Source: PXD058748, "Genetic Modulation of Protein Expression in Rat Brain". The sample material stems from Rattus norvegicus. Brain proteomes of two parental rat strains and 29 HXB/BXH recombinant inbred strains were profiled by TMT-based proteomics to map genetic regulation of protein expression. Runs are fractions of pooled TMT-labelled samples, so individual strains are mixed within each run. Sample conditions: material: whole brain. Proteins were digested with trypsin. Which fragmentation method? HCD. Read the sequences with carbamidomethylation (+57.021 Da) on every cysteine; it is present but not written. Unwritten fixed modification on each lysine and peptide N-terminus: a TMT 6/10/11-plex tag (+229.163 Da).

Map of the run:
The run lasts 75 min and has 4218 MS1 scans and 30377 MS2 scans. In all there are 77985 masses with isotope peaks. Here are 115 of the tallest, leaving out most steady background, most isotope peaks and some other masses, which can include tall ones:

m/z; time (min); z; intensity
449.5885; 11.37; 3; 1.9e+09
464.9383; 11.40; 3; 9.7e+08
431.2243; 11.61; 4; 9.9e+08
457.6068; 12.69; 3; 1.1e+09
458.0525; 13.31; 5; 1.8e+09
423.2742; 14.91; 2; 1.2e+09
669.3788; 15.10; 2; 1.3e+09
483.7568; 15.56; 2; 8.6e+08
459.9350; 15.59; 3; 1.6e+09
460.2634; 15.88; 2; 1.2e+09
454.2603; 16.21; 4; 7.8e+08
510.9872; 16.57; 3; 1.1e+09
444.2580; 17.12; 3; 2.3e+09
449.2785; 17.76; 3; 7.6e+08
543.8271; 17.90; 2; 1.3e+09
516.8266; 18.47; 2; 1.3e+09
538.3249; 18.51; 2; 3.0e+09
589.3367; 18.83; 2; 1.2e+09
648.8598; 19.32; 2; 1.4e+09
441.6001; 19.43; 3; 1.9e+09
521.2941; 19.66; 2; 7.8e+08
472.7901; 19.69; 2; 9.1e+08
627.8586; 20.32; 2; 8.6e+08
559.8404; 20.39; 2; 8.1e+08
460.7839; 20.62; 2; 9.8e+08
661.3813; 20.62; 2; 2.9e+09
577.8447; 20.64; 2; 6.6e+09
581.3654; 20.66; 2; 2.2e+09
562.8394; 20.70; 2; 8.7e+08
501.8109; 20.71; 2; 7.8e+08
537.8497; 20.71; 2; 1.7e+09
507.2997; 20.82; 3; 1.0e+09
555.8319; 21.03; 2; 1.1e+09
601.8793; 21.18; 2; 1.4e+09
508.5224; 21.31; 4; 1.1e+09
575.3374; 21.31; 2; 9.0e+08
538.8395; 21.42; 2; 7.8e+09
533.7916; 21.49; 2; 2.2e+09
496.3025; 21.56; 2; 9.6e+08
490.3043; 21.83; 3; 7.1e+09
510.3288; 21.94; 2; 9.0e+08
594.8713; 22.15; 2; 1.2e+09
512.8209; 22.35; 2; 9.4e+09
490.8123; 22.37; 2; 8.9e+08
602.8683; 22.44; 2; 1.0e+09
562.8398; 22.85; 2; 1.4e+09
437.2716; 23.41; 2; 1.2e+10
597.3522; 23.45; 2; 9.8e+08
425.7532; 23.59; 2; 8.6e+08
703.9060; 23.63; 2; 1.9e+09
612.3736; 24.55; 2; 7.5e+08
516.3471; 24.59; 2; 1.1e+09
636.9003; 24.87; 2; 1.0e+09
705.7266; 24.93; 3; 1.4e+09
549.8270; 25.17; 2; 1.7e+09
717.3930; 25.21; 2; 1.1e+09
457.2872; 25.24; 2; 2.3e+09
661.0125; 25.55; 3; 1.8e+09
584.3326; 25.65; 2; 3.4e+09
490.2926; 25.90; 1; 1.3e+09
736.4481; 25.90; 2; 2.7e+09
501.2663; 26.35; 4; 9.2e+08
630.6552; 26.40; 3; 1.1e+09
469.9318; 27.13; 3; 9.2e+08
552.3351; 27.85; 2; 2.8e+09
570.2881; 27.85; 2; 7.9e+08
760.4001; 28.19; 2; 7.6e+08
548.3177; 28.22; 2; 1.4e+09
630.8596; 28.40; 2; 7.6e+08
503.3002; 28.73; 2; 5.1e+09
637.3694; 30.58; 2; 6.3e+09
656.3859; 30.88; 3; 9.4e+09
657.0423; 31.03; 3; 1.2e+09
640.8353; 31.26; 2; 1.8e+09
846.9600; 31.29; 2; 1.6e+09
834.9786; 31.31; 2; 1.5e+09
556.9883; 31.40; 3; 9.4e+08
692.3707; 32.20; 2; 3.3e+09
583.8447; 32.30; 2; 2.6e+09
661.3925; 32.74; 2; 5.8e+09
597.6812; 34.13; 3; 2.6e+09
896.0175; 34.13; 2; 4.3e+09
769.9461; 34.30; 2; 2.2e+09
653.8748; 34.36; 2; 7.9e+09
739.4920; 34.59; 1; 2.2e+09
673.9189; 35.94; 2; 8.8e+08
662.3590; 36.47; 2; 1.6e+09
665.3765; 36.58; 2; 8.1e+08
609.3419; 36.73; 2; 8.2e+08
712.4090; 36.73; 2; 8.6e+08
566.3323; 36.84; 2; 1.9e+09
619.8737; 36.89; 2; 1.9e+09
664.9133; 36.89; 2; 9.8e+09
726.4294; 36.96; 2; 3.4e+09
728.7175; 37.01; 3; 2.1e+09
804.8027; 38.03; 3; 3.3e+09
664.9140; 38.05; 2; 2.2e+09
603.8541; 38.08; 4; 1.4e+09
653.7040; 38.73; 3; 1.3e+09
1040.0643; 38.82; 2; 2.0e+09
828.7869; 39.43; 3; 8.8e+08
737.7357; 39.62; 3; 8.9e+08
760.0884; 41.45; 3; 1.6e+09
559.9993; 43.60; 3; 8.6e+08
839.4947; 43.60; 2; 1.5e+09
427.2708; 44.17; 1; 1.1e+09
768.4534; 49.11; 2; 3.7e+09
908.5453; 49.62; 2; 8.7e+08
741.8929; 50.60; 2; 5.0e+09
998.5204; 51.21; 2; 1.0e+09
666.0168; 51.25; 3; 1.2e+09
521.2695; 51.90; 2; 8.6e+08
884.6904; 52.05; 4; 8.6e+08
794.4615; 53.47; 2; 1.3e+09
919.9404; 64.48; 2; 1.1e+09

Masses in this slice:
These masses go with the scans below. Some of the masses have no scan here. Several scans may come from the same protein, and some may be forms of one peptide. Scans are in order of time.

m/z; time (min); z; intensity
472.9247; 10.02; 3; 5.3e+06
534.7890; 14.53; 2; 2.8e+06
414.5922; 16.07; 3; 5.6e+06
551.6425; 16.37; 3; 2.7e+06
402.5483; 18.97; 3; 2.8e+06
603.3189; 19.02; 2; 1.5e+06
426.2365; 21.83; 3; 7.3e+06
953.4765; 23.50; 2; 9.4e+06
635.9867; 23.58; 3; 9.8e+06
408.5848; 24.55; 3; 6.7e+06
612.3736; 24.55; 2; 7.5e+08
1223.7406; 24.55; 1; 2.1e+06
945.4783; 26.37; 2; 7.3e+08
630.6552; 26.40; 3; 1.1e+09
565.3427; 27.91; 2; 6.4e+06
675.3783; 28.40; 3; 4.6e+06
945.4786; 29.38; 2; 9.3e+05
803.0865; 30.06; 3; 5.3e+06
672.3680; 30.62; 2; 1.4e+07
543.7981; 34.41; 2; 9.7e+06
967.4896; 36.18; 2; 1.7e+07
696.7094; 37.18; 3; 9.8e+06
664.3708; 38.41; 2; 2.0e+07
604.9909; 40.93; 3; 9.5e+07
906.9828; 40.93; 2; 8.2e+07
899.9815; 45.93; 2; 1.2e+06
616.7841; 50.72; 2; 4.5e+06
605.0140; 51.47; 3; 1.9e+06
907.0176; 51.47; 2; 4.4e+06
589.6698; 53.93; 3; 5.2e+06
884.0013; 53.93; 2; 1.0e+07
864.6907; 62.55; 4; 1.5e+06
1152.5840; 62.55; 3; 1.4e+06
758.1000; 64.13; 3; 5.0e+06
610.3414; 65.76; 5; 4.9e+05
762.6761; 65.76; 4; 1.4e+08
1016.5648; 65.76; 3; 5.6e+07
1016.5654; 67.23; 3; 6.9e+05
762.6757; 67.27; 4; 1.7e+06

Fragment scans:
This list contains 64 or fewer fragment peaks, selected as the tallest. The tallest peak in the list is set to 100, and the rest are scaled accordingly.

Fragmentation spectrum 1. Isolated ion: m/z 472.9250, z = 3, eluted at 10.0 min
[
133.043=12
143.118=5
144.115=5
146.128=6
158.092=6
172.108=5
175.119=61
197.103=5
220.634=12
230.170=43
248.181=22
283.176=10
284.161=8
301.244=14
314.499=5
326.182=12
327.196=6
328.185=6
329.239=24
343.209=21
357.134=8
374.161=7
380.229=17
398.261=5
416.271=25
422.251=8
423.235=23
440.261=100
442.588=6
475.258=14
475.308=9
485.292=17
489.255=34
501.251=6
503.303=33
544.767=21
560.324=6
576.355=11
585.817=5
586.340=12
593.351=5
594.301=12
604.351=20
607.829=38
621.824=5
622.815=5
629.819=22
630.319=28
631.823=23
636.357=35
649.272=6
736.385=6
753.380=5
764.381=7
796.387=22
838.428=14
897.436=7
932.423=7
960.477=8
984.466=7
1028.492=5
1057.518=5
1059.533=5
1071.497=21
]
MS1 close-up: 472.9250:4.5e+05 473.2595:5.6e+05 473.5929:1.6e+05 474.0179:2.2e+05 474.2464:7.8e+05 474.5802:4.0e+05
Marked peaks: 175.119 -> y(1) +R | 343.209 -> y(3) +PA | 172.108 -> y(3) 2+ | 440.261 -> y(4) +P | 220.634 -> y(4) 2+ | 327.196 -> y(6) 2+ +GR | 501.251 -> y(9) 2+ +STC | 544.767 -> y(10) 2+ +S | 329.239 -> b(1) +V | 416.271 -> b(2) +S | 503.303 -> b(3) +S | 604.351 -> b(4) +T | 764.381 -> b(5) +C | 489.255 -> b(7) 2+ +GR | 621.824 -> b(10) 2+ +PPA | 158.092 -> y(1)-NH3 | 326.182 -> y(3)-NH3 | 422.251 -> y(4)-H2O | 423.235 -> y(4)-NH3 | 636.357 -> y(6)-NH3 | 796.387 -> y(7)-NH3 | 897.436 -> y(8)-NH3 | 984.466 -> y(9)-NH3 | 1071.497 -> y(10)-NH3 | 398.261 -> b(2)-H2O | 485.292 -> b(3)-H2O | 586.340 -> b(4)-H2O | 960.477 -> b(7)-NH3 | 301.244 -> a(1) | 475.308 -> a(3) | 576.355 -> a(4) | 736.385 -> a(5) | 374.161 -> int. CGR | 133.043 -> imm(C(cam)) | 230.170 -> cleaved tag
Best hit: VSSTCGRPPAR
Confidence: almost certain, 99%

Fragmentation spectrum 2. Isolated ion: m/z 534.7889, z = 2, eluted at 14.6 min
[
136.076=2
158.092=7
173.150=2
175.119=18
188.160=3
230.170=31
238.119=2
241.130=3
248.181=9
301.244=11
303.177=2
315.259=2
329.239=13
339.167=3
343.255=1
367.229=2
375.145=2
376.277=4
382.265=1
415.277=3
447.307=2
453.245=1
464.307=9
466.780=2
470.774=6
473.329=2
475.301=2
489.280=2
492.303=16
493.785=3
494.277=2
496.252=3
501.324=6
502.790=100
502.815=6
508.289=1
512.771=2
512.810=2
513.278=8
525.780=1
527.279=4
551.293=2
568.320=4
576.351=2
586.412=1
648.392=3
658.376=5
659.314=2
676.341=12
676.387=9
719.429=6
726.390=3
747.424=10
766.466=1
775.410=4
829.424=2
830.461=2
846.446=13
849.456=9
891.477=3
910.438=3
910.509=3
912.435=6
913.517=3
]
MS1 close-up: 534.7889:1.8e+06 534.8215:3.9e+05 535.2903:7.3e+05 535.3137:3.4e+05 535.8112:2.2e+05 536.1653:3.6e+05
Marked peaks: 175.119 -> y(1) +R | 329.239 -> b(1) +V | 492.303 -> b(2) +Y | 676.387 -> b(4) +PS | 747.424 -> b(5) +A | 158.092 -> y(1)-NH3 | 513.278 -> y(5)-CH4SO | 676.341 -> y(6)-CH4SO | 658.376 -> b(4)-H2O | 830.461 -> b(6)-CH4SO | 301.244 -> a(1) | 464.307 -> a(2) | 648.392 -> a(4) | 719.429 -> a(5) | 502.790 -> prec-CH4SO 2+ | 525.780 -> prec-H2O 2+ | 136.076 -> imm(Y) | 230.170 -> cleaved tag
Best hit: VYPSAM(+15.99)R
Confidence: almost certain, 99%

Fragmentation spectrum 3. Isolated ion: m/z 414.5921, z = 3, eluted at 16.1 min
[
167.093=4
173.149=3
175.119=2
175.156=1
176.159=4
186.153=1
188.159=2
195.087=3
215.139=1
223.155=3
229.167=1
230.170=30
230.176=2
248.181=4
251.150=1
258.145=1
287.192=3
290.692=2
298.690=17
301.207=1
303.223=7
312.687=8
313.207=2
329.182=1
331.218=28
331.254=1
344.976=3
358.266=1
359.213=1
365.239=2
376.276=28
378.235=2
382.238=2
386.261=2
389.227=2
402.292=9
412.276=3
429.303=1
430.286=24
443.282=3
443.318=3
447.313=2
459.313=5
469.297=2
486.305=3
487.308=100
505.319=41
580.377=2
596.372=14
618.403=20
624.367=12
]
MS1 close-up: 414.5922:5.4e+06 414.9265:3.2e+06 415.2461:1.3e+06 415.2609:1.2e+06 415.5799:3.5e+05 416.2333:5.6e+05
Marked peaks: 376.276 -> y(1) +K | 505.319 -> y(2) +E | 618.403 -> y(3) +I | 378.235 -> y(4) 2+ +H | 331.218 -> b(1) +T | 430.286 -> b(2) +V | 487.308 -> b(3) +G | 624.367 -> b(4) +H | 312.687 -> b(4) 2+ | 358.266 -> y(1)-H2O | 412.276 -> b(2)-H2O | 469.297 -> b(3)-H2O | 303.223 -> a(1) | 402.292 -> a(2) | 459.313 -> a(3) | 596.372 -> a(4) | 167.093 -> int. GH-CO | 195.087 -> int. GH | 223.155 -> int. HI-CO | 251.150 -> int. HI | 230.170 -> cleaved tag
Best hit: TVGHIEK
Confidence: highly likely, 90%
Other candidates: TVGHLEK, less likely, 10%
The sequence fits with Ile and with Leu.

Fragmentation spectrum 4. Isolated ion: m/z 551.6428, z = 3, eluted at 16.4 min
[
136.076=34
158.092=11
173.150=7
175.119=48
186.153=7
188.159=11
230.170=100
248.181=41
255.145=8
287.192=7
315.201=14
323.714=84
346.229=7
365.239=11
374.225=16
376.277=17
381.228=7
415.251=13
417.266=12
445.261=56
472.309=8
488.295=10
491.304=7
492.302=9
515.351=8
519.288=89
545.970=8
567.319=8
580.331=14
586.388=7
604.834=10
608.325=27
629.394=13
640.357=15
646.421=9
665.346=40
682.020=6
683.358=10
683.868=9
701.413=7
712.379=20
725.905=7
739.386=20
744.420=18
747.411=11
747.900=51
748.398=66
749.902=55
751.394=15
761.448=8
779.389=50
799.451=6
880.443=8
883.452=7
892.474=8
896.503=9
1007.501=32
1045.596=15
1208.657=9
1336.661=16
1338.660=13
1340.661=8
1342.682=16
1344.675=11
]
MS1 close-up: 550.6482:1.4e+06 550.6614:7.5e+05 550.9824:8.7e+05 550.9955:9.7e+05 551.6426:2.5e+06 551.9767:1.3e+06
Marked peaks: 175.119 -> y(1) +R | 646.421 -> y(3) +NK | 323.714 -> y(3) 2+ | 761.448 -> y(4) +D | 381.228 -> y(4) 2+ | 1045.596 -> y(7) +GNI | 1208.657 -> y(8) +Y | 604.834 -> y(8) 2+ | 640.357 -> y(9) 2+ +A | 683.868 -> y(10) 2+ +S | 287.192 -> b(1) +G | 374.225 -> b(2) +S | 445.261 -> b(3) +A | 608.325 -> b(4) +Y | 665.346 -> b(5) +G | 779.389 -> b(6) +N | 892.474 -> b(7) +I | 1007.501 -> b(8) +D | 158.092 -> y(1)-NH3 | 515.351 -> y(2)-NH3 | 629.394 -> y(3)-NH3 | 315.201 -> y(3)-NH3 2+ | 744.420 -> y(4)-NH3 | 346.229 -> a(2) | 417.266 -> a(3) | 580.331 -> a(4) | 751.394 -> a(6) | 545.970 -> prec-NH3 3+ | 472.309 -> int. NK | 136.076 -> imm(Y) | 230.170 -> cleaved tag
Best hit: GSAYGNIDNKR
Confidence: almost certain, 99%

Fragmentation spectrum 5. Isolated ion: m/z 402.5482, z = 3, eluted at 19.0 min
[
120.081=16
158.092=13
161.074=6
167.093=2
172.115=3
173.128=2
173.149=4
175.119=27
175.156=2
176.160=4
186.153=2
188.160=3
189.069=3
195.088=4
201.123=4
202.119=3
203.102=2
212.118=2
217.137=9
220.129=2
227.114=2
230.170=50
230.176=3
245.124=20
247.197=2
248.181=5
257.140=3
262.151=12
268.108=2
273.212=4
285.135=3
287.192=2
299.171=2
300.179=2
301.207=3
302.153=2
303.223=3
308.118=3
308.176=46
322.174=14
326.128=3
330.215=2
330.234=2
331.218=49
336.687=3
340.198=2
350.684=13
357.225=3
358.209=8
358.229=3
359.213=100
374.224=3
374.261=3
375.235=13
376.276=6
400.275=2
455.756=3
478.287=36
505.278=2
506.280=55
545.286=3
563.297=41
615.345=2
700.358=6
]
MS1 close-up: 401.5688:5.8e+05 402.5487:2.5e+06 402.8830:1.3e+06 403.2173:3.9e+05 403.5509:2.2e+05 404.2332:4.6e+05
Marked peaks: 175.119 -> y(1) +R | 262.151 -> y(2) +S | 375.235 -> y(3) +I | 563.297 -> y(5) +GM | 359.213 -> b(1) +E | 506.280 -> b(2) +F | 322.174 -> b(3) 2+ +H | 700.358 -> b(4) +G | 350.684 -> b(4) 2+ | 158.092 -> y(1)-NH3 | 245.124 -> y(2)-NH3 | 357.225 -> y(3)-H2O | 358.209 -> y(3)-NH3 | 545.286 -> y(5)-H2O | 331.218 -> a(1) | 478.287 -> a(2) | 615.345 -> a(3) | 161.074 -> int. GM-CO | 167.093 -> int. HG-CO | 173.128 -> int. IS-CO | 189.069 -> int. GM | 195.088 -> int. HG | 201.123 -> int. IS | 257.140 -> int. FH-CO | 285.135 -> int. FH | 302.153 -> int. GMI | 326.128 -> int. HGM | 120.081 -> imm(F) | 230.170 -> cleaved tag
Best hit: EFHGMISR
Confidence: almost certain, 99%

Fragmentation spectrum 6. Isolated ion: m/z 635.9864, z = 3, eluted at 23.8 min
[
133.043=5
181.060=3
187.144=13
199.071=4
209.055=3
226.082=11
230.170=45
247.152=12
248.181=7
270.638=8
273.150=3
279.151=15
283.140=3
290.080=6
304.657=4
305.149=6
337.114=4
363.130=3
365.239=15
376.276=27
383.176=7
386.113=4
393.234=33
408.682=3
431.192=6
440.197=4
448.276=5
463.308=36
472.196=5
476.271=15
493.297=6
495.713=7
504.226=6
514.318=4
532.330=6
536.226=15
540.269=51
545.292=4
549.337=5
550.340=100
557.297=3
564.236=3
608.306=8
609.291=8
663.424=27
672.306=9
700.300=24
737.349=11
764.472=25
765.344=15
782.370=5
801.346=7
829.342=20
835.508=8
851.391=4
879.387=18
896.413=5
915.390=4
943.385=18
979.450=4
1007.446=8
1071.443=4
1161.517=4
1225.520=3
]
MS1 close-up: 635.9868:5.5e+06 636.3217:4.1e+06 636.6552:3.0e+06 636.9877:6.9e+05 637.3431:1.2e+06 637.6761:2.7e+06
Marked peaks: 376.276 -> y(1) +K | 463.308 -> y(2) +S | 550.340 -> y(3) +S | 663.424 -> y(4) +I | 764.472 -> y(5) +T | 835.508 -> y(6) +A | 393.234 -> b(1) +Y | 540.269 -> b(2) +M(+15.99) | 700.300 -> b(3) +C | 829.342 -> b(4) +E | 943.385 -> b(5) +N | 1071.443 -> b(6) +Q | 532.330 -> y(3)-H2O | 476.271 -> b(2)-CH4SO | 765.344 -> b(4)-CH4SO | 879.387 -> b(5)-CH4SO | 1007.446 -> b(6)-CH4SO | 1225.520 -> b(8)-H2O | 365.239 -> a(1) | 672.306 -> a(3) | 801.346 -> a(4) | 915.390 -> a(5) | 290.080 -> int. CE | 133.043 -> imm(C(cam)) | 230.170 -> cleaved tag
Best hit: YM(+15.99)CENQATISSK
Confidence: almost certain, 99%

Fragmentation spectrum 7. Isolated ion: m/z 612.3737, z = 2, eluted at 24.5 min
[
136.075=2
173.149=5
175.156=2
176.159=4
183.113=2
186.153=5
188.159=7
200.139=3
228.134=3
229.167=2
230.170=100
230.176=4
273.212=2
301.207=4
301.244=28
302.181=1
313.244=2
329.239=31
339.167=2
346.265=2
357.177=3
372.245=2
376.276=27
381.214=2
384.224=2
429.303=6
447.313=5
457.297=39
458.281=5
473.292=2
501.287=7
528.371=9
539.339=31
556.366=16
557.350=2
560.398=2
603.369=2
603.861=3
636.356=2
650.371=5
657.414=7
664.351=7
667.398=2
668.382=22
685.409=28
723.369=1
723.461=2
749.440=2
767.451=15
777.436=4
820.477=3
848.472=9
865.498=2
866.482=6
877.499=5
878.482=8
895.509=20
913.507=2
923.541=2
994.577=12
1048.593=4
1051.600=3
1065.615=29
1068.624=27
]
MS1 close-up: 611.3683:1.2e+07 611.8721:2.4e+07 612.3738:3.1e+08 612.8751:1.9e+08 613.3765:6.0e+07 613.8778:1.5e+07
Marked peaks: 376.276 -> y(1) +K | 447.313 -> y(2) +A | 560.398 -> y(3) +I | 723.461 -> y(4) +Y | 923.541 -> y(6) +AE | 301.207 -> b(1) +A | 372.245 -> b(2) +A | 501.287 -> b(3) +E | 664.351 -> b(4) +Y | 777.436 -> b(5) +I | 848.472 -> b(6) +A | 429.303 -> y(2)-H2O | 273.212 -> a(1) | 473.292 -> a(3) | 636.356 -> a(4) | 749.440 -> a(5) | 820.477 -> a(6) | 603.369 -> prec-H2O 2+ | 603.861 -> prec-NH3 2+ | 136.075 -> imm(Y) | 230.170 -> cleaved tag
Best hit: AAEYIAK
Confidence: highly likely, 90%

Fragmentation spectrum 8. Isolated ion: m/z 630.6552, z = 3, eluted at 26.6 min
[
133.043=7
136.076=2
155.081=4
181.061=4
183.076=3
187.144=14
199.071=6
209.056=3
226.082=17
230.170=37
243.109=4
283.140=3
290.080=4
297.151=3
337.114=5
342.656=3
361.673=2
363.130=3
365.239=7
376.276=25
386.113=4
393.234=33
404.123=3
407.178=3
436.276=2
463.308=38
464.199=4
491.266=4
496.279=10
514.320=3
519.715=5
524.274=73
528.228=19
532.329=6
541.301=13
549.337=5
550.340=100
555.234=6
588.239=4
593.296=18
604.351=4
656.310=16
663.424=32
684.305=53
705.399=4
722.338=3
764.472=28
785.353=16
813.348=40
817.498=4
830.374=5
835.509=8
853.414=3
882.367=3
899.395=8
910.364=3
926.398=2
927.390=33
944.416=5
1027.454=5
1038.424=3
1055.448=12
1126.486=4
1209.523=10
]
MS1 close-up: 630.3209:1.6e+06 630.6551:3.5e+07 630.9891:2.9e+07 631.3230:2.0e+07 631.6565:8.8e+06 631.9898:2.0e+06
Against scan 6, the neutral mass is about 15.99 Da lighter. Recurring here: scan 6's b(1), y(1), y(2), y(3), y(4), y(5) and y(6). Shifted by that mass: that scan's b(2) to 524.274, b(3) to 684.305, b(4) to 813.348, b(5) to 927.390, b(6) to 1055.448.
Marked peaks: 376.276 -> y(1) +K | 463.308 -> y(2) +S | 550.340 -> y(3) +S | 663.424 -> y(4) +I | 764.472 -> y(5) +T | 835.509 -> y(6) +A | 393.234 -> b(1) +Y | 524.274 -> b(2) +M | 684.305 -> b(3) +C | 813.348 -> b(4) +E | 927.390 -> b(5) +N | 1055.448 -> b(6) +Q | 1126.486 -> b(7) +A | 532.329 -> y(3)-H2O | 817.498 -> y(6)-H2O | 910.364 -> b(5)-NH3 | 1038.424 -> b(6)-NH3 | 1209.523 -> b(8)-H2O | 365.239 -> a(1) | 496.279 -> a(2) | 656.310 -> a(3) | 785.353 -> a(4) | 899.395 -> a(5) | 1027.454 -> a(6) | 243.109 -> int. NQ | 290.080 -> int. CE | 386.113 -> int. CEN-H2O | 404.123 -> int. CEN | 133.043 -> imm(C(cam)) | 136.076 -> imm(Y) | 230.170 -> cleaved tag
Best hit: YMCENQATISSK
Confidence: almost certain, 99%

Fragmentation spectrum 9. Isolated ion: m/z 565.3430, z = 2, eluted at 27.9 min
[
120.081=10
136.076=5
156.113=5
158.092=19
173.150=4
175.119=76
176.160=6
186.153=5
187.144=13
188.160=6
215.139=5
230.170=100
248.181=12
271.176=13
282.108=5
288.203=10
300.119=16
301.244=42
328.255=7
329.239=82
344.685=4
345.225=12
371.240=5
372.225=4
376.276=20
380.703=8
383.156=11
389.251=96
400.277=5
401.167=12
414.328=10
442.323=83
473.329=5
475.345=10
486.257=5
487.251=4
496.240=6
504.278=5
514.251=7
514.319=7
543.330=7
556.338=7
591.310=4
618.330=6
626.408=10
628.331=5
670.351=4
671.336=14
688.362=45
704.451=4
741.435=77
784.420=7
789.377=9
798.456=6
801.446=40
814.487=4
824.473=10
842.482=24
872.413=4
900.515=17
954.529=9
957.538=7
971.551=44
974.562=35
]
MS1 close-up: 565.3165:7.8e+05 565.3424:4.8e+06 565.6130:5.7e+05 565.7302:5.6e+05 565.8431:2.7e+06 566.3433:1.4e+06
Marked peaks: 175.119 -> y(1) +R | 288.203 -> y(2) +L | 389.251 -> y(3) +T | 504.278 -> y(4) +D | 591.310 -> y(5) +S | 688.362 -> y(6) +P | 344.685 -> y(6) 2+ | 801.446 -> y(7) +L | 329.239 -> b(1) +V | 442.323 -> b(2) +L | 626.408 -> b(4) +PS | 741.435 -> b(5) +D | 842.482 -> b(6) +T | 158.092 -> y(1)-NH3 | 271.176 -> y(2)-NH3 | 371.240 -> y(3)-H2O | 372.225 -> y(3)-NH3 | 487.251 -> y(4)-NH3 | 670.351 -> y(6)-H2O | 671.336 -> y(6)-NH3 | 784.420 -> y(7)-NH3 | 824.473 -> b(6)-H2O | 301.244 -> a(1) | 414.328 -> a(2) | 814.487 -> a(6) | 556.338 -> prec-H2O 2+ | 187.144 -> int. TL-CO | 215.139 -> int. TL | 282.108 -> int. PSD-H2O | 300.119 -> int. PSD | 401.167 -> int. PSDT | 514.251 -> int. PSDTL | 230.170 -> cleaved tag
Best hit: VLPSDTLR
Confidence: almost certain, 99%

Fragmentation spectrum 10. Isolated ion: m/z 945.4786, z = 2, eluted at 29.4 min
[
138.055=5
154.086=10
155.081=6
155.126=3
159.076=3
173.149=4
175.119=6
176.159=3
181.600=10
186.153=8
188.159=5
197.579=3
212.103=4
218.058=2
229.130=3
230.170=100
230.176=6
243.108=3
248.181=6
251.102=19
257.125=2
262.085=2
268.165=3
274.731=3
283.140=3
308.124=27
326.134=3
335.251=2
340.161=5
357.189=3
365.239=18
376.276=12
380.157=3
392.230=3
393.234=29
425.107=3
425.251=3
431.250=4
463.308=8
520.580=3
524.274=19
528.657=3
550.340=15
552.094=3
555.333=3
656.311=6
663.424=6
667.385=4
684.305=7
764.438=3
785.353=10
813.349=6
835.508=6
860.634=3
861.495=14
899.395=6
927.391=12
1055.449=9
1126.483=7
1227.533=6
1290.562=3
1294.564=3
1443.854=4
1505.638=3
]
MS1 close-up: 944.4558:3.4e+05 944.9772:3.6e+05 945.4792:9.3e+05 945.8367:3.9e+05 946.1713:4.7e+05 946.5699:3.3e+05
Same neutral mass as scan 8, in a different charge state, but 3 min later. Recurring here: scan 8's b(5), b(6), b(7), y(1), y(2), y(3), y(4) and y(6).
Marked peaks: 376.276 -> y(1) +K | 463.308 -> y(2) +S | 550.340 -> y(3) +S | 663.424 -> y(4) +I | 835.508 -> y(6) +AT | 393.234 -> b(1) +Y | 524.274 -> b(2) +M | 684.305 -> b(3) +C | 813.349 -> b(4) +E | 927.391 -> b(5) +N | 1055.449 -> b(6) +Q | 1126.483 -> b(7) +A | 1227.533 -> b(8) +T | 365.239 -> a(1) | 656.311 -> a(3) | 785.353 -> a(4) | 899.395 -> a(5) | 230.170 -> cleaved tag
Best hit: YMCENQATISSK
Confidence: almost certain, 99%

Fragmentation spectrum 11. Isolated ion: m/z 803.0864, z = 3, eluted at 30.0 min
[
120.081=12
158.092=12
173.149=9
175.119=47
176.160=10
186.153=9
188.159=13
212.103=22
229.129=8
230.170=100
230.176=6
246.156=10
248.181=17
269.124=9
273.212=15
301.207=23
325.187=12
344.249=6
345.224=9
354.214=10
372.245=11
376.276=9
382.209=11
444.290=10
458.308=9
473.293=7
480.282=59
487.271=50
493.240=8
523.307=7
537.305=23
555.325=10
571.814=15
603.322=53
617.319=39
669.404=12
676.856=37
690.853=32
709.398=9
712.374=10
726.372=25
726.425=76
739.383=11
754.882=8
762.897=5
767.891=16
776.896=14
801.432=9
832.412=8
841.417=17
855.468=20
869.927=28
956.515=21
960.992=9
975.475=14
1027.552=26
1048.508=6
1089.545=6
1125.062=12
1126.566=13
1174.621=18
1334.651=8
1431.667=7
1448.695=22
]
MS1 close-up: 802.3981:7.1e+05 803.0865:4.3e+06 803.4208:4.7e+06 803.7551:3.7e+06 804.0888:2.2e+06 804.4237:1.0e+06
Marked peaks: 175.119 -> y(1) +R | 246.156 -> y(2) +A | 345.224 -> y(3) +V | 458.308 -> y(4) +L | 669.404 -> y(6) +PN | 726.425 -> y(7) +G | 855.468 -> y(8) +E | 956.515 -> y(9) +T | 1027.552 -> y(10) +A | 1174.621 -> y(11) +F | 1334.651 -> y(12) +C | 1448.695 -> y(13) +N | 960.992 -> y(15) 2+ +KD | 301.207 -> b(1) +A | 372.245 -> b(2) +A | 487.271 -> b(3) +D | 480.282 -> b(5) 2+ +KD | 537.305 -> b(6) 2+ +N | 617.319 -> b(7) 2+ +C | 690.853 -> b(8) 2+ +F | 726.372 -> b(9) 2+ +A | 776.896 -> b(10) 2+ +T | 841.417 -> b(11) 2+ +E | 869.927 -> b(12) 2+ +G | 975.475 -> b(14) 2+ +PN | 158.092 -> y(1)-NH3 | 229.129 -> y(2)-NH3 | 555.325 -> y(5)-NH3 | 709.398 -> y(7)-NH3 | 1431.667 -> y(13)-NH3 | 767.891 -> b(10)-H2O 2+ | 832.412 -> b(11)-H2O 2+ | 273.212 -> a(1) | 344.249 -> a(2) | 212.103 -> int. PN | 269.124 -> int. GPN | 325.187 -> int. PNL | 382.209 -> int. GPNL | 473.293 -> int. DK | 120.081 -> imm(F) | 230.170 -> cleaved tag
Best hit: AADKDNCFATEGPNLVAR
Confidence: almost certain, 99%

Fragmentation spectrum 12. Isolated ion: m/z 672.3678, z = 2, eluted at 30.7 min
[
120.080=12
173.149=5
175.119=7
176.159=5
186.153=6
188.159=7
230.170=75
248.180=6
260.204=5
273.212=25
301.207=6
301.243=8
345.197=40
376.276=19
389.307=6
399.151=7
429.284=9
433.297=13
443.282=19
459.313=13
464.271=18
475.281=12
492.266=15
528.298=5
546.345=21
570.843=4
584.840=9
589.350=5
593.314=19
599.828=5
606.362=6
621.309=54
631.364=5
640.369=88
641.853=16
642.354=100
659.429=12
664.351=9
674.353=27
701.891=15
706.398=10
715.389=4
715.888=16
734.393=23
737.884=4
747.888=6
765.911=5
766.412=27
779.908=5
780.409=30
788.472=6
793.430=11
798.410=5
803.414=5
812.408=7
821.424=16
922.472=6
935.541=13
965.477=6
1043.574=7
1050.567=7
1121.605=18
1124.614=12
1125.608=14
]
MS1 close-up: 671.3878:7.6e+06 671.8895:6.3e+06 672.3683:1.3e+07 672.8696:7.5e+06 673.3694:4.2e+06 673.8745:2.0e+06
Marked peaks: 376.276 -> y(1) +K | 345.197 -> b(1) +D | 492.266 -> b(2) +F | 621.309 -> b(3) +E | 734.393 -> b(4) +L | 821.424 -> b(5) +S | 459.313 -> y(2)-CH4SO | 546.345 -> y(3)-CH4SO | 659.429 -> y(4)-CH4SO | 706.398 -> y(4)-NH3 | 788.472 -> y(5)-CH4SO | 935.541 -> y(6)-CH4SO | 803.414 -> b(5)-H2O | 464.271 -> a(2) | 593.314 -> a(3) | 793.430 -> a(5) | 640.369 -> prec-CH4SO 2+ | 120.080 -> imm(F) | 230.170 -> cleaved tag
Best hit: DFELSM(+15.99)K
Confidence: almost certain, 98%

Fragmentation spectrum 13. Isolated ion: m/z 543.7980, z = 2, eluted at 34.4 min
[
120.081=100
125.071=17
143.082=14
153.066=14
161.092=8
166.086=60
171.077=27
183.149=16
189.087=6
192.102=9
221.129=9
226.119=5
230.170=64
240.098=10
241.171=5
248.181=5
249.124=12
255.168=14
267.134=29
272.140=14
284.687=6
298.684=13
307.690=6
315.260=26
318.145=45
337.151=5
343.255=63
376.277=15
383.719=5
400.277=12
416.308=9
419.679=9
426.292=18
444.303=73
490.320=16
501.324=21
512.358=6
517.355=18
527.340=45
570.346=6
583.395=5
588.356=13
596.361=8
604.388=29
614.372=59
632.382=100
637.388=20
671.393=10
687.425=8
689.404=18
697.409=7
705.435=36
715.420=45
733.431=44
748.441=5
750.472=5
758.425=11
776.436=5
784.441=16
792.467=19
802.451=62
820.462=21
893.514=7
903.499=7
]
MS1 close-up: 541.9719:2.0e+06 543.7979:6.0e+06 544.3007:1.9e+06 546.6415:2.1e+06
Marked peaks: 166.086 -> y(1) +F | 267.134 -> y(2) +T | 343.255 -> b(1) +L | 444.303 -> b(2) +T | 632.382 -> b(4) +TS | 733.431 -> b(5) +T | 820.462 -> b(6) +S | 249.124 -> y(2)-H2O | 426.292 -> b(2)-H2O | 527.340 -> b(3)-H2O | 614.372 -> b(4)-H2O | 715.420 -> b(5)-H2O | 802.451 -> b(6)-H2O | 903.499 -> b(7)-H2O | 315.260 -> a(1) | 416.308 -> a(2) | 517.355 -> a(3) | 604.388 -> a(4) | 705.435 -> a(5) | 792.467 -> a(6) | 161.092 -> int. TS-CO | 171.077 -> int. TS-H2O | 189.087 -> int. TS | 120.081 -> imm(F) | 230.170 -> cleaved tag
Best hit: LTTSTSTF
Confidence: almost certain, 99%

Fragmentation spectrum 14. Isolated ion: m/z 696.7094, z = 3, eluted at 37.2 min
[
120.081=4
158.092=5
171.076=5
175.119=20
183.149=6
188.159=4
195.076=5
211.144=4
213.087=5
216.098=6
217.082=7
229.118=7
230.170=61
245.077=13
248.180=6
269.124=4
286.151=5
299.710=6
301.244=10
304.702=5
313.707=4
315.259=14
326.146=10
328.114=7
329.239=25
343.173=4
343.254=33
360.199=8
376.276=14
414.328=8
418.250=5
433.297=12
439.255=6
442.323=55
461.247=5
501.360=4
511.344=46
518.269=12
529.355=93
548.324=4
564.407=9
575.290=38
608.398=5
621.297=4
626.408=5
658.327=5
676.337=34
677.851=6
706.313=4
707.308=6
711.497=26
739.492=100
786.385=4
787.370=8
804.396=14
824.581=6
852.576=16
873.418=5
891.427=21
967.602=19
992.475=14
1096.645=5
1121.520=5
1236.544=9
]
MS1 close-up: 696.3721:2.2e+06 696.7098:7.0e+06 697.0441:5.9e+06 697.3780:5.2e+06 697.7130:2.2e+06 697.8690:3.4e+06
Marked peaks: 175.119 -> y(1) +R | 360.199 -> y(3) +GQ | 461.247 -> y(4) +T | 518.269 -> y(5) +G | 575.290 -> y(6) +G | 676.337 -> y(7) +T | 804.396 -> y(8) +Q | 891.427 -> y(9) +S | 992.475 -> y(10) +T | 1121.520 -> y(11) +E | 1236.544 -> y(12) +D | 343.254 -> b(1) +I | 442.323 -> b(2) +V | 529.355 -> b(3) +S | 626.408 -> b(4) +P | 739.492 -> b(5) +L | 852.576 -> b(6) +I | 967.602 -> b(7) +D | 1096.645 -> b(8) +E | 158.092 -> y(1)-NH3 | 286.151 -> y(2)-NH3 | 343.173 -> y(3)-NH3 | 658.327 -> y(7)-H2O | 786.385 -> y(8)-H2O | 787.370 -> y(8)-NH3 | 873.418 -> y(9)-H2O | 511.344 -> b(3)-H2O | 608.398 -> b(4)-H2O | 315.259 -> a(1) | 414.328 -> a(2) | 501.360 -> a(3) | 711.497 -> a(5) | 824.581 -> a(6) | 183.149 -> int. PL-CO | 211.144 -> int. PL | 216.098 -> int. SQ | 217.082 -> int. DE-CO | 229.118 -> int. ID | 245.077 -> int. DE | 439.255 -> int. PLID | 230.170 -> cleaved tag
Best hit: IVSPLIDETSQTGGTGQR
Confidence: almost certain, 99%

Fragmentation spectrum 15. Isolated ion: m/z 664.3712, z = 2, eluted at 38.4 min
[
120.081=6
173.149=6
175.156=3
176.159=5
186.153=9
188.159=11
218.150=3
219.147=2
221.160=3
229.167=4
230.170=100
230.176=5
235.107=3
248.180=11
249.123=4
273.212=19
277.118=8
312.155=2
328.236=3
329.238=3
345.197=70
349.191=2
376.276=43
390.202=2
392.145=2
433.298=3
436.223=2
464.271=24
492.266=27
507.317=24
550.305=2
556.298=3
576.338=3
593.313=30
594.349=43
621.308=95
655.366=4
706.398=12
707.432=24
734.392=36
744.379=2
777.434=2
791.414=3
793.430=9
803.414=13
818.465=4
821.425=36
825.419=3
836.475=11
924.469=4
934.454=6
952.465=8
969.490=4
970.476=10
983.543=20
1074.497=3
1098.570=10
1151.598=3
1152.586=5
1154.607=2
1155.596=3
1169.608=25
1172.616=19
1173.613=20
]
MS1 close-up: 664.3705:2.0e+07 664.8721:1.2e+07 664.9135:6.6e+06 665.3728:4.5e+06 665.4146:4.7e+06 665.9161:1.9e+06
Against scan 12, the neutral mass is about 15.99 Da lighter. Recurring here: scan 12's b(1), b(2), b(3), b(4), b(5) and y(1).
Marked peaks: 376.276 -> y(1) +K | 507.317 -> y(2) +M | 594.349 -> y(3) +S | 707.432 -> y(4) +L | 836.475 -> y(5) +E | 983.543 -> y(6) +F | 345.197 -> b(1) +D | 492.266 -> b(2) +F | 621.308 -> b(3) +E | 734.392 -> b(4) +L | 821.425 -> b(5) +S | 952.465 -> b(6) +M | 576.338 -> y(3)-H2O | 818.465 -> y(5)-H2O | 803.414 -> b(5)-H2O | 934.454 -> b(6)-H2O | 464.271 -> a(2) | 593.313 -> a(3) | 706.398 -> a(4) | 793.430 -> a(5) | 924.469 -> a(6) | 655.366 -> prec-H2O 2+ | 249.123 -> int. FE-CO | 277.118 -> int. FE | 390.202 -> int. FEL | 120.081 -> imm(F) | 230.170 -> cleaved tag
Best hit: DFELSMK
Confidence: almost certain, 99%

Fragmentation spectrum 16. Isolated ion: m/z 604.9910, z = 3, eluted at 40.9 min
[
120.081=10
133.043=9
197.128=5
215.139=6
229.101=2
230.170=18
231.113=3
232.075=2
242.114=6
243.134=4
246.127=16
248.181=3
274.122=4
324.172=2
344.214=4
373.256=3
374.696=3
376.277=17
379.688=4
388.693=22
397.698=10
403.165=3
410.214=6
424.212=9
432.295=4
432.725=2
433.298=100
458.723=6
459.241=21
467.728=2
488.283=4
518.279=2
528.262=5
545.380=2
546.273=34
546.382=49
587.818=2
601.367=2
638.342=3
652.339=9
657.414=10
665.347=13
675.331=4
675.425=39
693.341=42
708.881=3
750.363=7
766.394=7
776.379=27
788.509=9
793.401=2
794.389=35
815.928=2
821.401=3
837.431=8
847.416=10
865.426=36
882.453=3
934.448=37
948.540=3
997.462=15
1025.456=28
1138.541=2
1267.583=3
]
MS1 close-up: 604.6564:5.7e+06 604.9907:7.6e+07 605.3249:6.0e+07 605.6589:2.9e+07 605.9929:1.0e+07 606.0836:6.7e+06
Marked peaks: 376.277 -> y(1) +K | 433.298 -> y(2) +G | 546.382 -> y(3) +L | 675.425 -> y(4) +E | 788.509 -> y(5) +I | 948.540 -> y(6) +C | 344.214 -> b(1) +N | 459.241 -> b(2) +D | 546.273 -> b(3) +S | 693.341 -> b(4) +F | 794.389 -> b(5) +T | 865.426 -> b(6) +A | 1025.456 -> b(7) +C | 1138.541 -> b(8) +I | 1267.583 -> b(9) +E | 657.414 -> y(4)-H2O | 528.262 -> b(3)-H2O | 675.331 -> b(4)-H2O | 776.379 -> b(5)-H2O | 847.416 -> b(6)-H2O | 518.279 -> a(3) | 665.347 -> a(4) | 766.394 -> a(5) | 837.431 -> a(6) | 997.462 -> a(7) | 215.139 -> int. IE-CO | 232.075 -> int. AC | 243.134 -> int. IE | 246.127 -> int. CI-CO | 274.122 -> int. CI | 403.165 -> int. CIE | 120.081 -> imm(F) | 133.043 -> imm(C(cam)) | 230.170 -> cleaved tag
Best hit: NDSFTACIELGK
Confidence: almost certain, 99%

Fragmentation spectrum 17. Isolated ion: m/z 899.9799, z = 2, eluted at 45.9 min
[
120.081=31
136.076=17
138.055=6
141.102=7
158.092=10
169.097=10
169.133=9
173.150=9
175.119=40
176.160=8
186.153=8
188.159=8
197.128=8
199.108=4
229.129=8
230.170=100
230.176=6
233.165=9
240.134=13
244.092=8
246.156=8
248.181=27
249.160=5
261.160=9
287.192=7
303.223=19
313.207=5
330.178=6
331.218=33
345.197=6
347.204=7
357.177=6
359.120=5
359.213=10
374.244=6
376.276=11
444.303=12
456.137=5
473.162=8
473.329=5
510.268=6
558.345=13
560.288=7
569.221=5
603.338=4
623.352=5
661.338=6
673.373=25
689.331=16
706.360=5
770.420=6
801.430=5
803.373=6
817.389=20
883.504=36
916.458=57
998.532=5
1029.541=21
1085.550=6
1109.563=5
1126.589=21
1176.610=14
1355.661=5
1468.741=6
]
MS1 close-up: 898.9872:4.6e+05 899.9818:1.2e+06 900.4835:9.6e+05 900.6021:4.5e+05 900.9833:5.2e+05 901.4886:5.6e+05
Marked peaks: 175.119 -> y(1) +R | 246.156 -> y(2) +A | 347.204 -> y(3) +T | 510.268 -> y(4) +Y | 623.352 -> y(5) +L | 770.420 -> y(6) +F | 883.504 -> y(7) +L | 998.532 -> y(8) +D | 1126.589 -> y(9) +Q | 1355.661 -> y(11) +ND | 1468.741 -> y(12) +I | 331.218 -> b(1) +T | 444.303 -> b(2) +I | 558.345 -> b(3) +N | 673.373 -> b(4) +D | 801.430 -> b(5) +Q | 916.458 -> b(6) +D | 1029.541 -> b(7) +L | 1176.610 -> b(8) +F | 158.092 -> y(1)-NH3 | 229.129 -> y(2)-NH3 | 330.178 -> y(3)-NH3 | 1109.563 -> y(9)-NH3 | 303.223 -> a(1) | 233.165 -> int. LF-CO | 244.092 -> int. DQ | 261.160 -> int. LF | 357.177 -> int. QDL | 359.120 -> int. DQD | 374.244 -> int. LFL | 473.162 -> int. NDQD | 120.081 -> imm(F) | 136.076 -> imm(Y) | 230.170 -> cleaved tag
Best hit: TINDQDLFLYTAR
Confidence: almost certain, 99%

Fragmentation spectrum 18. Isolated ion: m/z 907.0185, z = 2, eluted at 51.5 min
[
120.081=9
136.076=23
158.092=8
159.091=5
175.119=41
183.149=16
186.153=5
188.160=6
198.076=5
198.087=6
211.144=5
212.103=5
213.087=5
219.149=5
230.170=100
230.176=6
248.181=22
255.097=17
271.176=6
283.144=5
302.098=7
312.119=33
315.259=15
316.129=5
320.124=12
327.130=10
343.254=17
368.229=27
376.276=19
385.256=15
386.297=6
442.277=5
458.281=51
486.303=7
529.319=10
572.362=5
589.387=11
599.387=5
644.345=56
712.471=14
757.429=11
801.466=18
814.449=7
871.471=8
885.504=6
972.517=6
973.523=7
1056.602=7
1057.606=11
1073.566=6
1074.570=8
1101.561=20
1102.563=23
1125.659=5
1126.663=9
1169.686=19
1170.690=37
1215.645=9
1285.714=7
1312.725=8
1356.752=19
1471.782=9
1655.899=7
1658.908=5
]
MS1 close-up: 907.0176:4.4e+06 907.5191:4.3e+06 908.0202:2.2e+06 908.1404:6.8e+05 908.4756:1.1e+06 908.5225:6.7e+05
Marked peaks: 175.119 -> y(1) +R | 385.256 -> y(3) +PL | 486.303 -> y(4) +T | 599.387 -> y(5) +L | 712.471 -> y(6) +I | 1056.602 -> y(10) | 1169.686 -> y(11) +L | 343.254 -> b(1) +L | 458.281 -> b(2) +D | 529.319 -> b(3) +A | 644.345 -> b(4) +D | 757.429 -> b(5) +L | 814.449 -> b(6) +G | 871.471 -> b(7) +G | 972.517 -> b(8) +T | 1101.561 -> b(9) +E | 158.092 -> y(1)-NH3 | 271.176 -> y(2)-NH3 | 368.229 -> y(3)-NH3 | 315.259 -> a(1) | 1073.566 -> a(9) | 302.098 -> int. DAD | 230.170 -> cleaved tag | 973.523 -> b(8) isotope | 1074.570 -> a(9) isotope | 1102.563 -> b(9) isotope
Best hit: LDADLGGTEILTPLR
Confidence: almost certain, 99%

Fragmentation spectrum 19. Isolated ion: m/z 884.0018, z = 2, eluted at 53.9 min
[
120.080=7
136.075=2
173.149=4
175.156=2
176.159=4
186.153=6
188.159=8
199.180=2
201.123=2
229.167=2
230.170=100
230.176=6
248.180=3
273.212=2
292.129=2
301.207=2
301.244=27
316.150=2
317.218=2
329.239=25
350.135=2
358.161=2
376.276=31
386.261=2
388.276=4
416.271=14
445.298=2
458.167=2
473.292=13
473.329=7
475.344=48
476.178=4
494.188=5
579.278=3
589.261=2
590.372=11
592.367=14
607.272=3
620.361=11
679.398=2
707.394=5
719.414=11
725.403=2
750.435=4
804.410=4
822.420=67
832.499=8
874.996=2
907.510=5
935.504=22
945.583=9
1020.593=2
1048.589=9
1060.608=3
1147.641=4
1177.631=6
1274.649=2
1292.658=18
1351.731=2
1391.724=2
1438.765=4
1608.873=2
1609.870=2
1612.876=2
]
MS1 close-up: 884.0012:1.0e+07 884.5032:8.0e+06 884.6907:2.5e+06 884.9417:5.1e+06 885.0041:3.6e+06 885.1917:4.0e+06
Marked peaks: 376.276 -> y(1) +K | 475.344 -> y(2) +V | 590.372 -> y(3) +D | 719.414 -> y(4) +E | 832.499 -> y(5) +I | 945.583 -> y(6) +L | 1060.608 -> y(7) +D | 1147.641 -> y(8) +S | 1351.731 -> y(10) +GF | 1438.765 -> y(11) +S | 329.239 -> b(1) +V | 416.271 -> b(2) +S | 473.292 -> b(3) +G | 620.361 -> b(4) +F | 707.394 -> b(5) +S | 822.420 -> b(6) +D | 935.504 -> b(7) +L | 1048.589 -> b(8) +I | 1177.631 -> b(9) +E | 1292.658 -> b(10) +D | 1391.724 -> b(11) +V | 804.410 -> b(6)-H2O | 1274.649 -> b(10)-H2O | 301.244 -> a(1) | 388.276 -> a(2) | 445.298 -> a(3) | 592.367 -> a(4) | 679.398 -> a(5) | 907.510 -> a(7) | 1020.593 -> a(8) | 874.996 -> prec-H2O 2+ | 292.129 -> int. SGF | 316.150 -> int. SDL | 350.135 -> int. FSD | 358.161 -> int. IED | 120.080 -> imm(F) | 230.170 -> cleaved tag
Best hit: VSGFSDLIEDVK
Confidence: almost certain, 99%

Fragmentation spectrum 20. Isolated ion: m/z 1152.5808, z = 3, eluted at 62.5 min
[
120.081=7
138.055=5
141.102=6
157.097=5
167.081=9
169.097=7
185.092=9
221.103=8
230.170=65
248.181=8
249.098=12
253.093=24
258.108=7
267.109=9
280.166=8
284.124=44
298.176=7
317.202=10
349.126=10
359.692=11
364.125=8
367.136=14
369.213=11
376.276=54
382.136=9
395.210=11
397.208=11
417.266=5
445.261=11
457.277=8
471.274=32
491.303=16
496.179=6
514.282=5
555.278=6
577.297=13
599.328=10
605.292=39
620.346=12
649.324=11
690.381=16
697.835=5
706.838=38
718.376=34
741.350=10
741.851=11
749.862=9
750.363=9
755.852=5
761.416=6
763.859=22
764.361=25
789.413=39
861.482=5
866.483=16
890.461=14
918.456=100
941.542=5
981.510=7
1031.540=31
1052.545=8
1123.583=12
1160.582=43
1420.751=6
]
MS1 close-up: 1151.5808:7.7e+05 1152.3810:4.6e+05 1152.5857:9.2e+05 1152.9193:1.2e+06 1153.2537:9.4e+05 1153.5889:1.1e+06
Marked peaks: 376.276 -> y(1) +K | 491.303 -> y(2) +D | 620.346 -> y(3) +E | 866.483 -> y(5) +FV | 981.510 -> y(6) +D | 1052.545 -> y(7) +A | 1123.583 -> y(8) +A | 1420.751 -> y(11) +PSI | 317.202 -> b(1) +S | 445.261 -> b(2) +Q | 605.292 -> b(3) +C | 718.376 -> b(4) +L | 789.413 -> b(5) +A | 918.456 -> b(6) +E | 1031.540 -> b(7) +I | 1160.582 -> b(8) +E | 649.324 -> b(9) 2+ +H | 706.838 -> b(10) 2+ +D | 763.859 -> b(11) 2+ +N | 697.835 -> b(10)-H2O 2+ | 417.266 -> a(2) | 577.297 -> a(3) | 690.381 -> a(4) | 761.416 -> a(5) | 890.461 -> a(6) | 141.102 -> int. PA-CO | 157.097 -> int. PS-CO | 167.081 -> int. PS-H2O | 169.097 -> int. PA | 185.092 -> int. PS | 249.098 -> int. EH-H2O | 253.093 -> int. HD | 258.108 -> int. AAD | 267.109 -> int. EH | 280.166 -> int. LPS-H2O | 284.124 -> int. PAD | 298.176 -> int. LPS | 364.125 -> int. EHD-H2O | 367.136 -> int. HDN | 369.213 -> int. PSIA | 382.136 -> int. EHD | 397.208 -> int. IPAD | 496.179 -> int. EHDN | 555.278 -> int. PSIAAD | 120.081 -> imm(F) | 230.170 -> cleaved tag | 764.361 -> b(11) 2+ isotope
Best hit: SQCLAEIEHDNIPADLPSIAADFVEDK
Confidence: almost certain, 99%

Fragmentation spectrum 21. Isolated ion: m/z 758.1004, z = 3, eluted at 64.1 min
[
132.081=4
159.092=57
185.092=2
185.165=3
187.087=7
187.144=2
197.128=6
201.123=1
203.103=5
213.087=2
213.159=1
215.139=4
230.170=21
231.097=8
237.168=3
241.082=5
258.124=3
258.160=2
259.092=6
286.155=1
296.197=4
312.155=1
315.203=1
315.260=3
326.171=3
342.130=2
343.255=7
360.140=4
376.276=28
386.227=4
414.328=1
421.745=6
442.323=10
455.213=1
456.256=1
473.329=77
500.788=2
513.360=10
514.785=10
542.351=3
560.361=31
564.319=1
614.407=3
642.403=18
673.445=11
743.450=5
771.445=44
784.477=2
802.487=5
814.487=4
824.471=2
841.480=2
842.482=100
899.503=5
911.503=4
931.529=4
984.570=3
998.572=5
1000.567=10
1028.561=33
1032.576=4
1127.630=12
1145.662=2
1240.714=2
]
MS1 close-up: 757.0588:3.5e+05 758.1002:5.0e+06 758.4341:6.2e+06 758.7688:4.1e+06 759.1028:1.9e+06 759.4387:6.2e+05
Marked peaks: 376.276 -> y(1) +K | 473.329 -> y(2) +P | 237.168 -> y(2) 2+ | 560.361 -> y(3) +S | 673.445 -> y(4) +L | 802.487 -> y(5) +E | 931.529 -> y(6) +E | 1032.576 -> y(7) +T | 1145.662 -> y(8) +L | 343.255 -> b(1) +L | 442.323 -> b(2) +V | 513.360 -> b(3) +A | 642.403 -> b(4) +E | 771.445 -> b(5) +E | 842.482 -> b(6) +A | 1028.561 -> b(7) +W | 1127.630 -> b(8) +V | 1240.714 -> b(9) +L | 542.351 -> y(3)-H2O | 784.477 -> y(5)-H2O | 824.471 -> b(6)-H2O | 315.260 -> a(1) | 414.328 -> a(2) | 614.407 -> a(4) | 743.450 -> a(5) | 814.487 -> a(6) | 1000.567 -> a(7) | 185.092 -> int. SP | 185.165 -> int. VL-CO | 187.144 -> int. LT-CO | 197.128 -> int. LT-H2O | 201.123 -> int. LS | 203.103 -> int. TE-CO | 213.087 -> int. TE-H2O | 213.159 -> int. VL | 215.139 -> int. LT | 231.097 -> int. TE | 241.082 -> int. EE-H2O | 258.124 -> int. AW | 258.160 -> int. WV-CO | 259.092 -> int. EE | 286.155 -> int. WV | 342.130 -> int. TEE-H2O | 360.140 -> int. TEE | 159.092 -> imm(W) | 230.170 -> cleaved tag
Best hit: LVAEEAWVLTEELSPK
Confidence: almost certain, 99%

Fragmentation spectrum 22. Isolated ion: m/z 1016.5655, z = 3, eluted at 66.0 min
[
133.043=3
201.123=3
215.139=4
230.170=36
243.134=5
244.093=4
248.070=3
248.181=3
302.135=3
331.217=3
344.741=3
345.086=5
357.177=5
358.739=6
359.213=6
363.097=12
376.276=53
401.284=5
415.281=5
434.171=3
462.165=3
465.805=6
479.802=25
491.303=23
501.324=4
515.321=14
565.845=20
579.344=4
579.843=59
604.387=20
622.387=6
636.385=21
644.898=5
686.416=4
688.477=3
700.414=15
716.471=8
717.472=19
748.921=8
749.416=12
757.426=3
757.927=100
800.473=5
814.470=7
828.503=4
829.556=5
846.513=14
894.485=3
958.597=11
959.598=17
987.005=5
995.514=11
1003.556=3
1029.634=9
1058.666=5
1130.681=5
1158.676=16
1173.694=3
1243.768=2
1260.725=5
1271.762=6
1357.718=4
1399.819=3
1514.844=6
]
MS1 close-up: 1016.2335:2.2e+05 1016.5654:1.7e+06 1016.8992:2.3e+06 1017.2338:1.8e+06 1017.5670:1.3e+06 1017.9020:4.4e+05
Marked peaks: 376.276 -> y(1) +K | 491.303 -> y(2) +D | 604.387 -> y(3) +L | 717.472 -> y(4) +L | 846.513 -> y(5) +E | 959.598 -> y(6) +L | 1058.666 -> y(7) +V | 1173.694 -> y(8) +D | 1260.725 -> y(9) +S | 359.213 -> b(1) +E | 716.471 -> b(2) +K | 358.739 -> b(2) 2+ | 829.556 -> b(3) +I | 415.281 -> b(3) 2+ | 958.597 -> b(4) +E | 479.802 -> b(4) 2+ | 1029.634 -> b(5) +A | 515.321 -> b(5) 2+ | 1158.676 -> b(6) +E | 579.843 -> b(6) 2+ | 1271.762 -> b(7) +L | 636.385 -> b(7) 2+ | 1399.819 -> b(8) +Q | 700.414 -> b(8) 2+ | 1514.844 -> b(9) +D | 757.927 -> b(9) 2+ | 814.470 -> b(10) 2+ +I | 894.485 -> b(11) 2+ +C | 995.514 -> b(13) 2+ +SD | 828.503 -> y(5)-H2O | 748.921 -> b(9)-H2O 2+ | 749.416 -> b(9)-NH3 2+ | 987.005 -> b(13)-NH3 2+ | 331.217 -> a(1) | 688.477 -> a(2) | 1130.681 -> a(6) | 1243.768 -> a(7) | 215.139 -> int. IE-CO | 243.134 -> int. IE | 244.093 -> int. QD | 248.070 -> int. CS | 302.135 -> int. SDV | 345.086 -> int. CSD-H2O | 357.177 -> int. LQD | 363.097 -> int. CSD | 462.165 -> int. CSDV | 133.043 -> imm(C(cam)) | 230.170 -> cleaved tag
Best hit: EKIEAELQDICSDVLELLDK
Confidence: almost certain, 99%

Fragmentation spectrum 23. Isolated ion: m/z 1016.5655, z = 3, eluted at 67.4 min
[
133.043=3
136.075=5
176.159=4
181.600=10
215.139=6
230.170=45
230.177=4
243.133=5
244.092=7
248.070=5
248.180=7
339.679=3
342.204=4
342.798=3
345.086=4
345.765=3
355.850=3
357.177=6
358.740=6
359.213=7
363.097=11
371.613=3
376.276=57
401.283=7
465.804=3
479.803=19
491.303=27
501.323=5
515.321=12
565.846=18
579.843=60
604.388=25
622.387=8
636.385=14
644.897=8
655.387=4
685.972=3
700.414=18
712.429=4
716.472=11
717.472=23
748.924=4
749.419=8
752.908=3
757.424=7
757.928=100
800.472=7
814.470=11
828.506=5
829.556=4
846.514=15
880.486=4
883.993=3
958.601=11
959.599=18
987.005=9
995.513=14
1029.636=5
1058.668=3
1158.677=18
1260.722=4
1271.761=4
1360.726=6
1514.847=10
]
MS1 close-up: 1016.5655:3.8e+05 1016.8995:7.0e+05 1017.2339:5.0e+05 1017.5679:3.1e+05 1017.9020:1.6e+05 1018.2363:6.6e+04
The same precursor as scan 22. The peaks in common include that scan's y(1), y(2), y(3), y(4), y(5), y(6), y(7) and y(9).
Marked peaks: 376.276 -> y(1) +K | 491.303 -> y(2) +D | 604.388 -> y(3) +L | 717.472 -> y(4) +L | 846.514 -> y(5) +E | 959.599 -> y(6) +L | 1058.668 -> y(7) +V | 1260.722 -> y(9) +SD | 359.213 -> b(1) +E | 716.472 -> b(2) +K | 358.740 -> b(2) 2+ | 829.556 -> b(3) +I | 958.601 -> b(4) +E | 479.803 -> b(4) 2+ | 1029.636 -> b(5) +A | 515.321 -> b(5) 2+ | 1158.677 -> b(6) +E | 579.843 -> b(6) 2+ | 1271.761 -> b(7) +L | 636.385 -> b(7) 2+ | 700.414 -> b(8) 2+ +Q | 1514.847 -> b(9) +D | 757.928 -> b(9) 2+ | 814.470 -> b(10) 2+ +I | 995.513 -> b(13) 2+ +CSD | 828.506 -> y(5)-H2O | 748.924 -> b(9)-H2O 2+ | 749.419 -> b(9)-NH3 2+ | 987.005 -> b(13)-NH3 2+ | 215.139 -> int. IE-CO | 243.133 -> int. IE | 244.092 -> int. QD | 248.070 -> int. CS | 342.204 -> int. VLE | 345.086 -> int. CSD-H2O | 357.177 -> int. LQD | 363.097 -> int. CSD | 133.043 -> imm(C(cam)) | 230.170 -> cleaved tag
Best hit: EKIEAELQDICSDVLELLDK
Confidence: almost certain, 99%

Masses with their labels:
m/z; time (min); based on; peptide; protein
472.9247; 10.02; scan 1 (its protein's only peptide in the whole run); VSSTCGRPPAR; Ntn1 (rests on one peptide)
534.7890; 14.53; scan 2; VYPSAM(+15.99)R; Plcl1
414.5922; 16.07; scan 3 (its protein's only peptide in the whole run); TVGHIEK; Akap5 (rests on one peptide)
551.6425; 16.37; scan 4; GSAYGNIDNKR; Agpat4
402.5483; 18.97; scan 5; EFHGMISR; Chn3
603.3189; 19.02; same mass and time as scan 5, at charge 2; EFHGMISR; Chn3
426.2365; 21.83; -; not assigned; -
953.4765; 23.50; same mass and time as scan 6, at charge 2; YM(+15.99)CENQATISSK; Alb
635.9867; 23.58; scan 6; YM(+15.99)CENQATISSK; Alb
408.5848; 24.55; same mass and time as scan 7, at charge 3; AAEYIAK; Chn3
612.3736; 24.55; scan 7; AAEYIAK; Chn3
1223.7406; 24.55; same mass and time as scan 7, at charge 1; AAEYIAK; Chn3
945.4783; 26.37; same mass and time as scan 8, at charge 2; YMCENQATISSK; Alb
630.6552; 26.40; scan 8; YMCENQATISSK; Alb
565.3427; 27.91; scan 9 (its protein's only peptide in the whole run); VLPSDTLR; Usp54 (rests on one peptide)
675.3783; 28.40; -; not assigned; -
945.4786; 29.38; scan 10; YMCENQATISSK; Alb
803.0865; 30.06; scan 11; AADKDNCFATEGPNLVAR; Alb
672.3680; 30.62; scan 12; DFELSM(+15.99)K; Plcl1
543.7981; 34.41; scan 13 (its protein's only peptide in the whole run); LTTSTSTF; Bnip3 (rests on one peptide)
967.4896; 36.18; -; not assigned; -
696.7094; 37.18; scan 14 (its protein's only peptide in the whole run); IVSPLIDETSQTGGTGQR; Pde1c (rests on one peptide)
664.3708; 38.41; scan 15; DFELSMK; Plcl1
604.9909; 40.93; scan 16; NDSFTACIELGK; Sptbn1
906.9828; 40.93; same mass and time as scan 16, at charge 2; NDSFTACIELGK; Sptbn1
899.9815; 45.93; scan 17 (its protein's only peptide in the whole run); TINDQDLFLYTAR; Map3k4 (rests on one peptide)
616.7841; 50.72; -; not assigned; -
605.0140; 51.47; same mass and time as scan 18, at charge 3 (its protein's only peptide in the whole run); LDADLGGTEILTPLR; Vwa5a (rests on one peptide)
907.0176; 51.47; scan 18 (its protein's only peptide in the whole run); LDADLGGTEILTPLR; Vwa5a (rests on one peptide)
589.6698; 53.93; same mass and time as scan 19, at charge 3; VSGFSDLIEDVK; Chn3
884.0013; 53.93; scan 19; VSGFSDLIEDVK; Chn3
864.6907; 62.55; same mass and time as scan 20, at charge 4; SQCLAEIEHDNIPADLPSIAADFVEDK; Alb
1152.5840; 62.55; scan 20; SQCLAEIEHDNIPADLPSIAADFVEDK; Alb
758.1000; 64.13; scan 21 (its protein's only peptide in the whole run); LVAEEAWVLTEELSPK; Baiap3 (rests on one peptide)
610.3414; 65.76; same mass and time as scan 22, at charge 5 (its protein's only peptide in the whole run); EKIEAELQDICSDVLELLDK; Ywhab (rests on one peptide)
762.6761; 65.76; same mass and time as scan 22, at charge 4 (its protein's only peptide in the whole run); EKIEAELQDICSDVLELLDK; Ywhab (rests on one peptide)
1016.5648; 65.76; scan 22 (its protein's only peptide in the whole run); EKIEAELQDICSDVLELLDK; Ywhab (rests on one peptide)
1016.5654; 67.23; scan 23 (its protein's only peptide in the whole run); EKIEAELQDICSDVLELLDK; Ywhab (rests on one peptide)
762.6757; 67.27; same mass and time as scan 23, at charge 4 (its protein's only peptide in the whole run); EKIEAELQDICSDVLELLDK; Ywhab (rests on one peptide)

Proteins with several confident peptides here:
- Scans 2, 12 and 15: 2 peptides of Inactive phospholipase C-like protein 1 (Plcl1, Q62688). These scans cover residues 600-606 and 643-649 of its 1096 residues.
- Scans 5, 7 and 19: 3 peptides of Chimaerin (Chn3, A0ABK0KWI1). These scans cover residues 66-73, 147-153 and 322-333 of its 476 residues.
- Scans 6, 8, 10, 11 and 20: 3 peptides of Albumin (Alb, P02770). These scans cover residues 287-298, 311-337 and 585-602 of its 608 residues.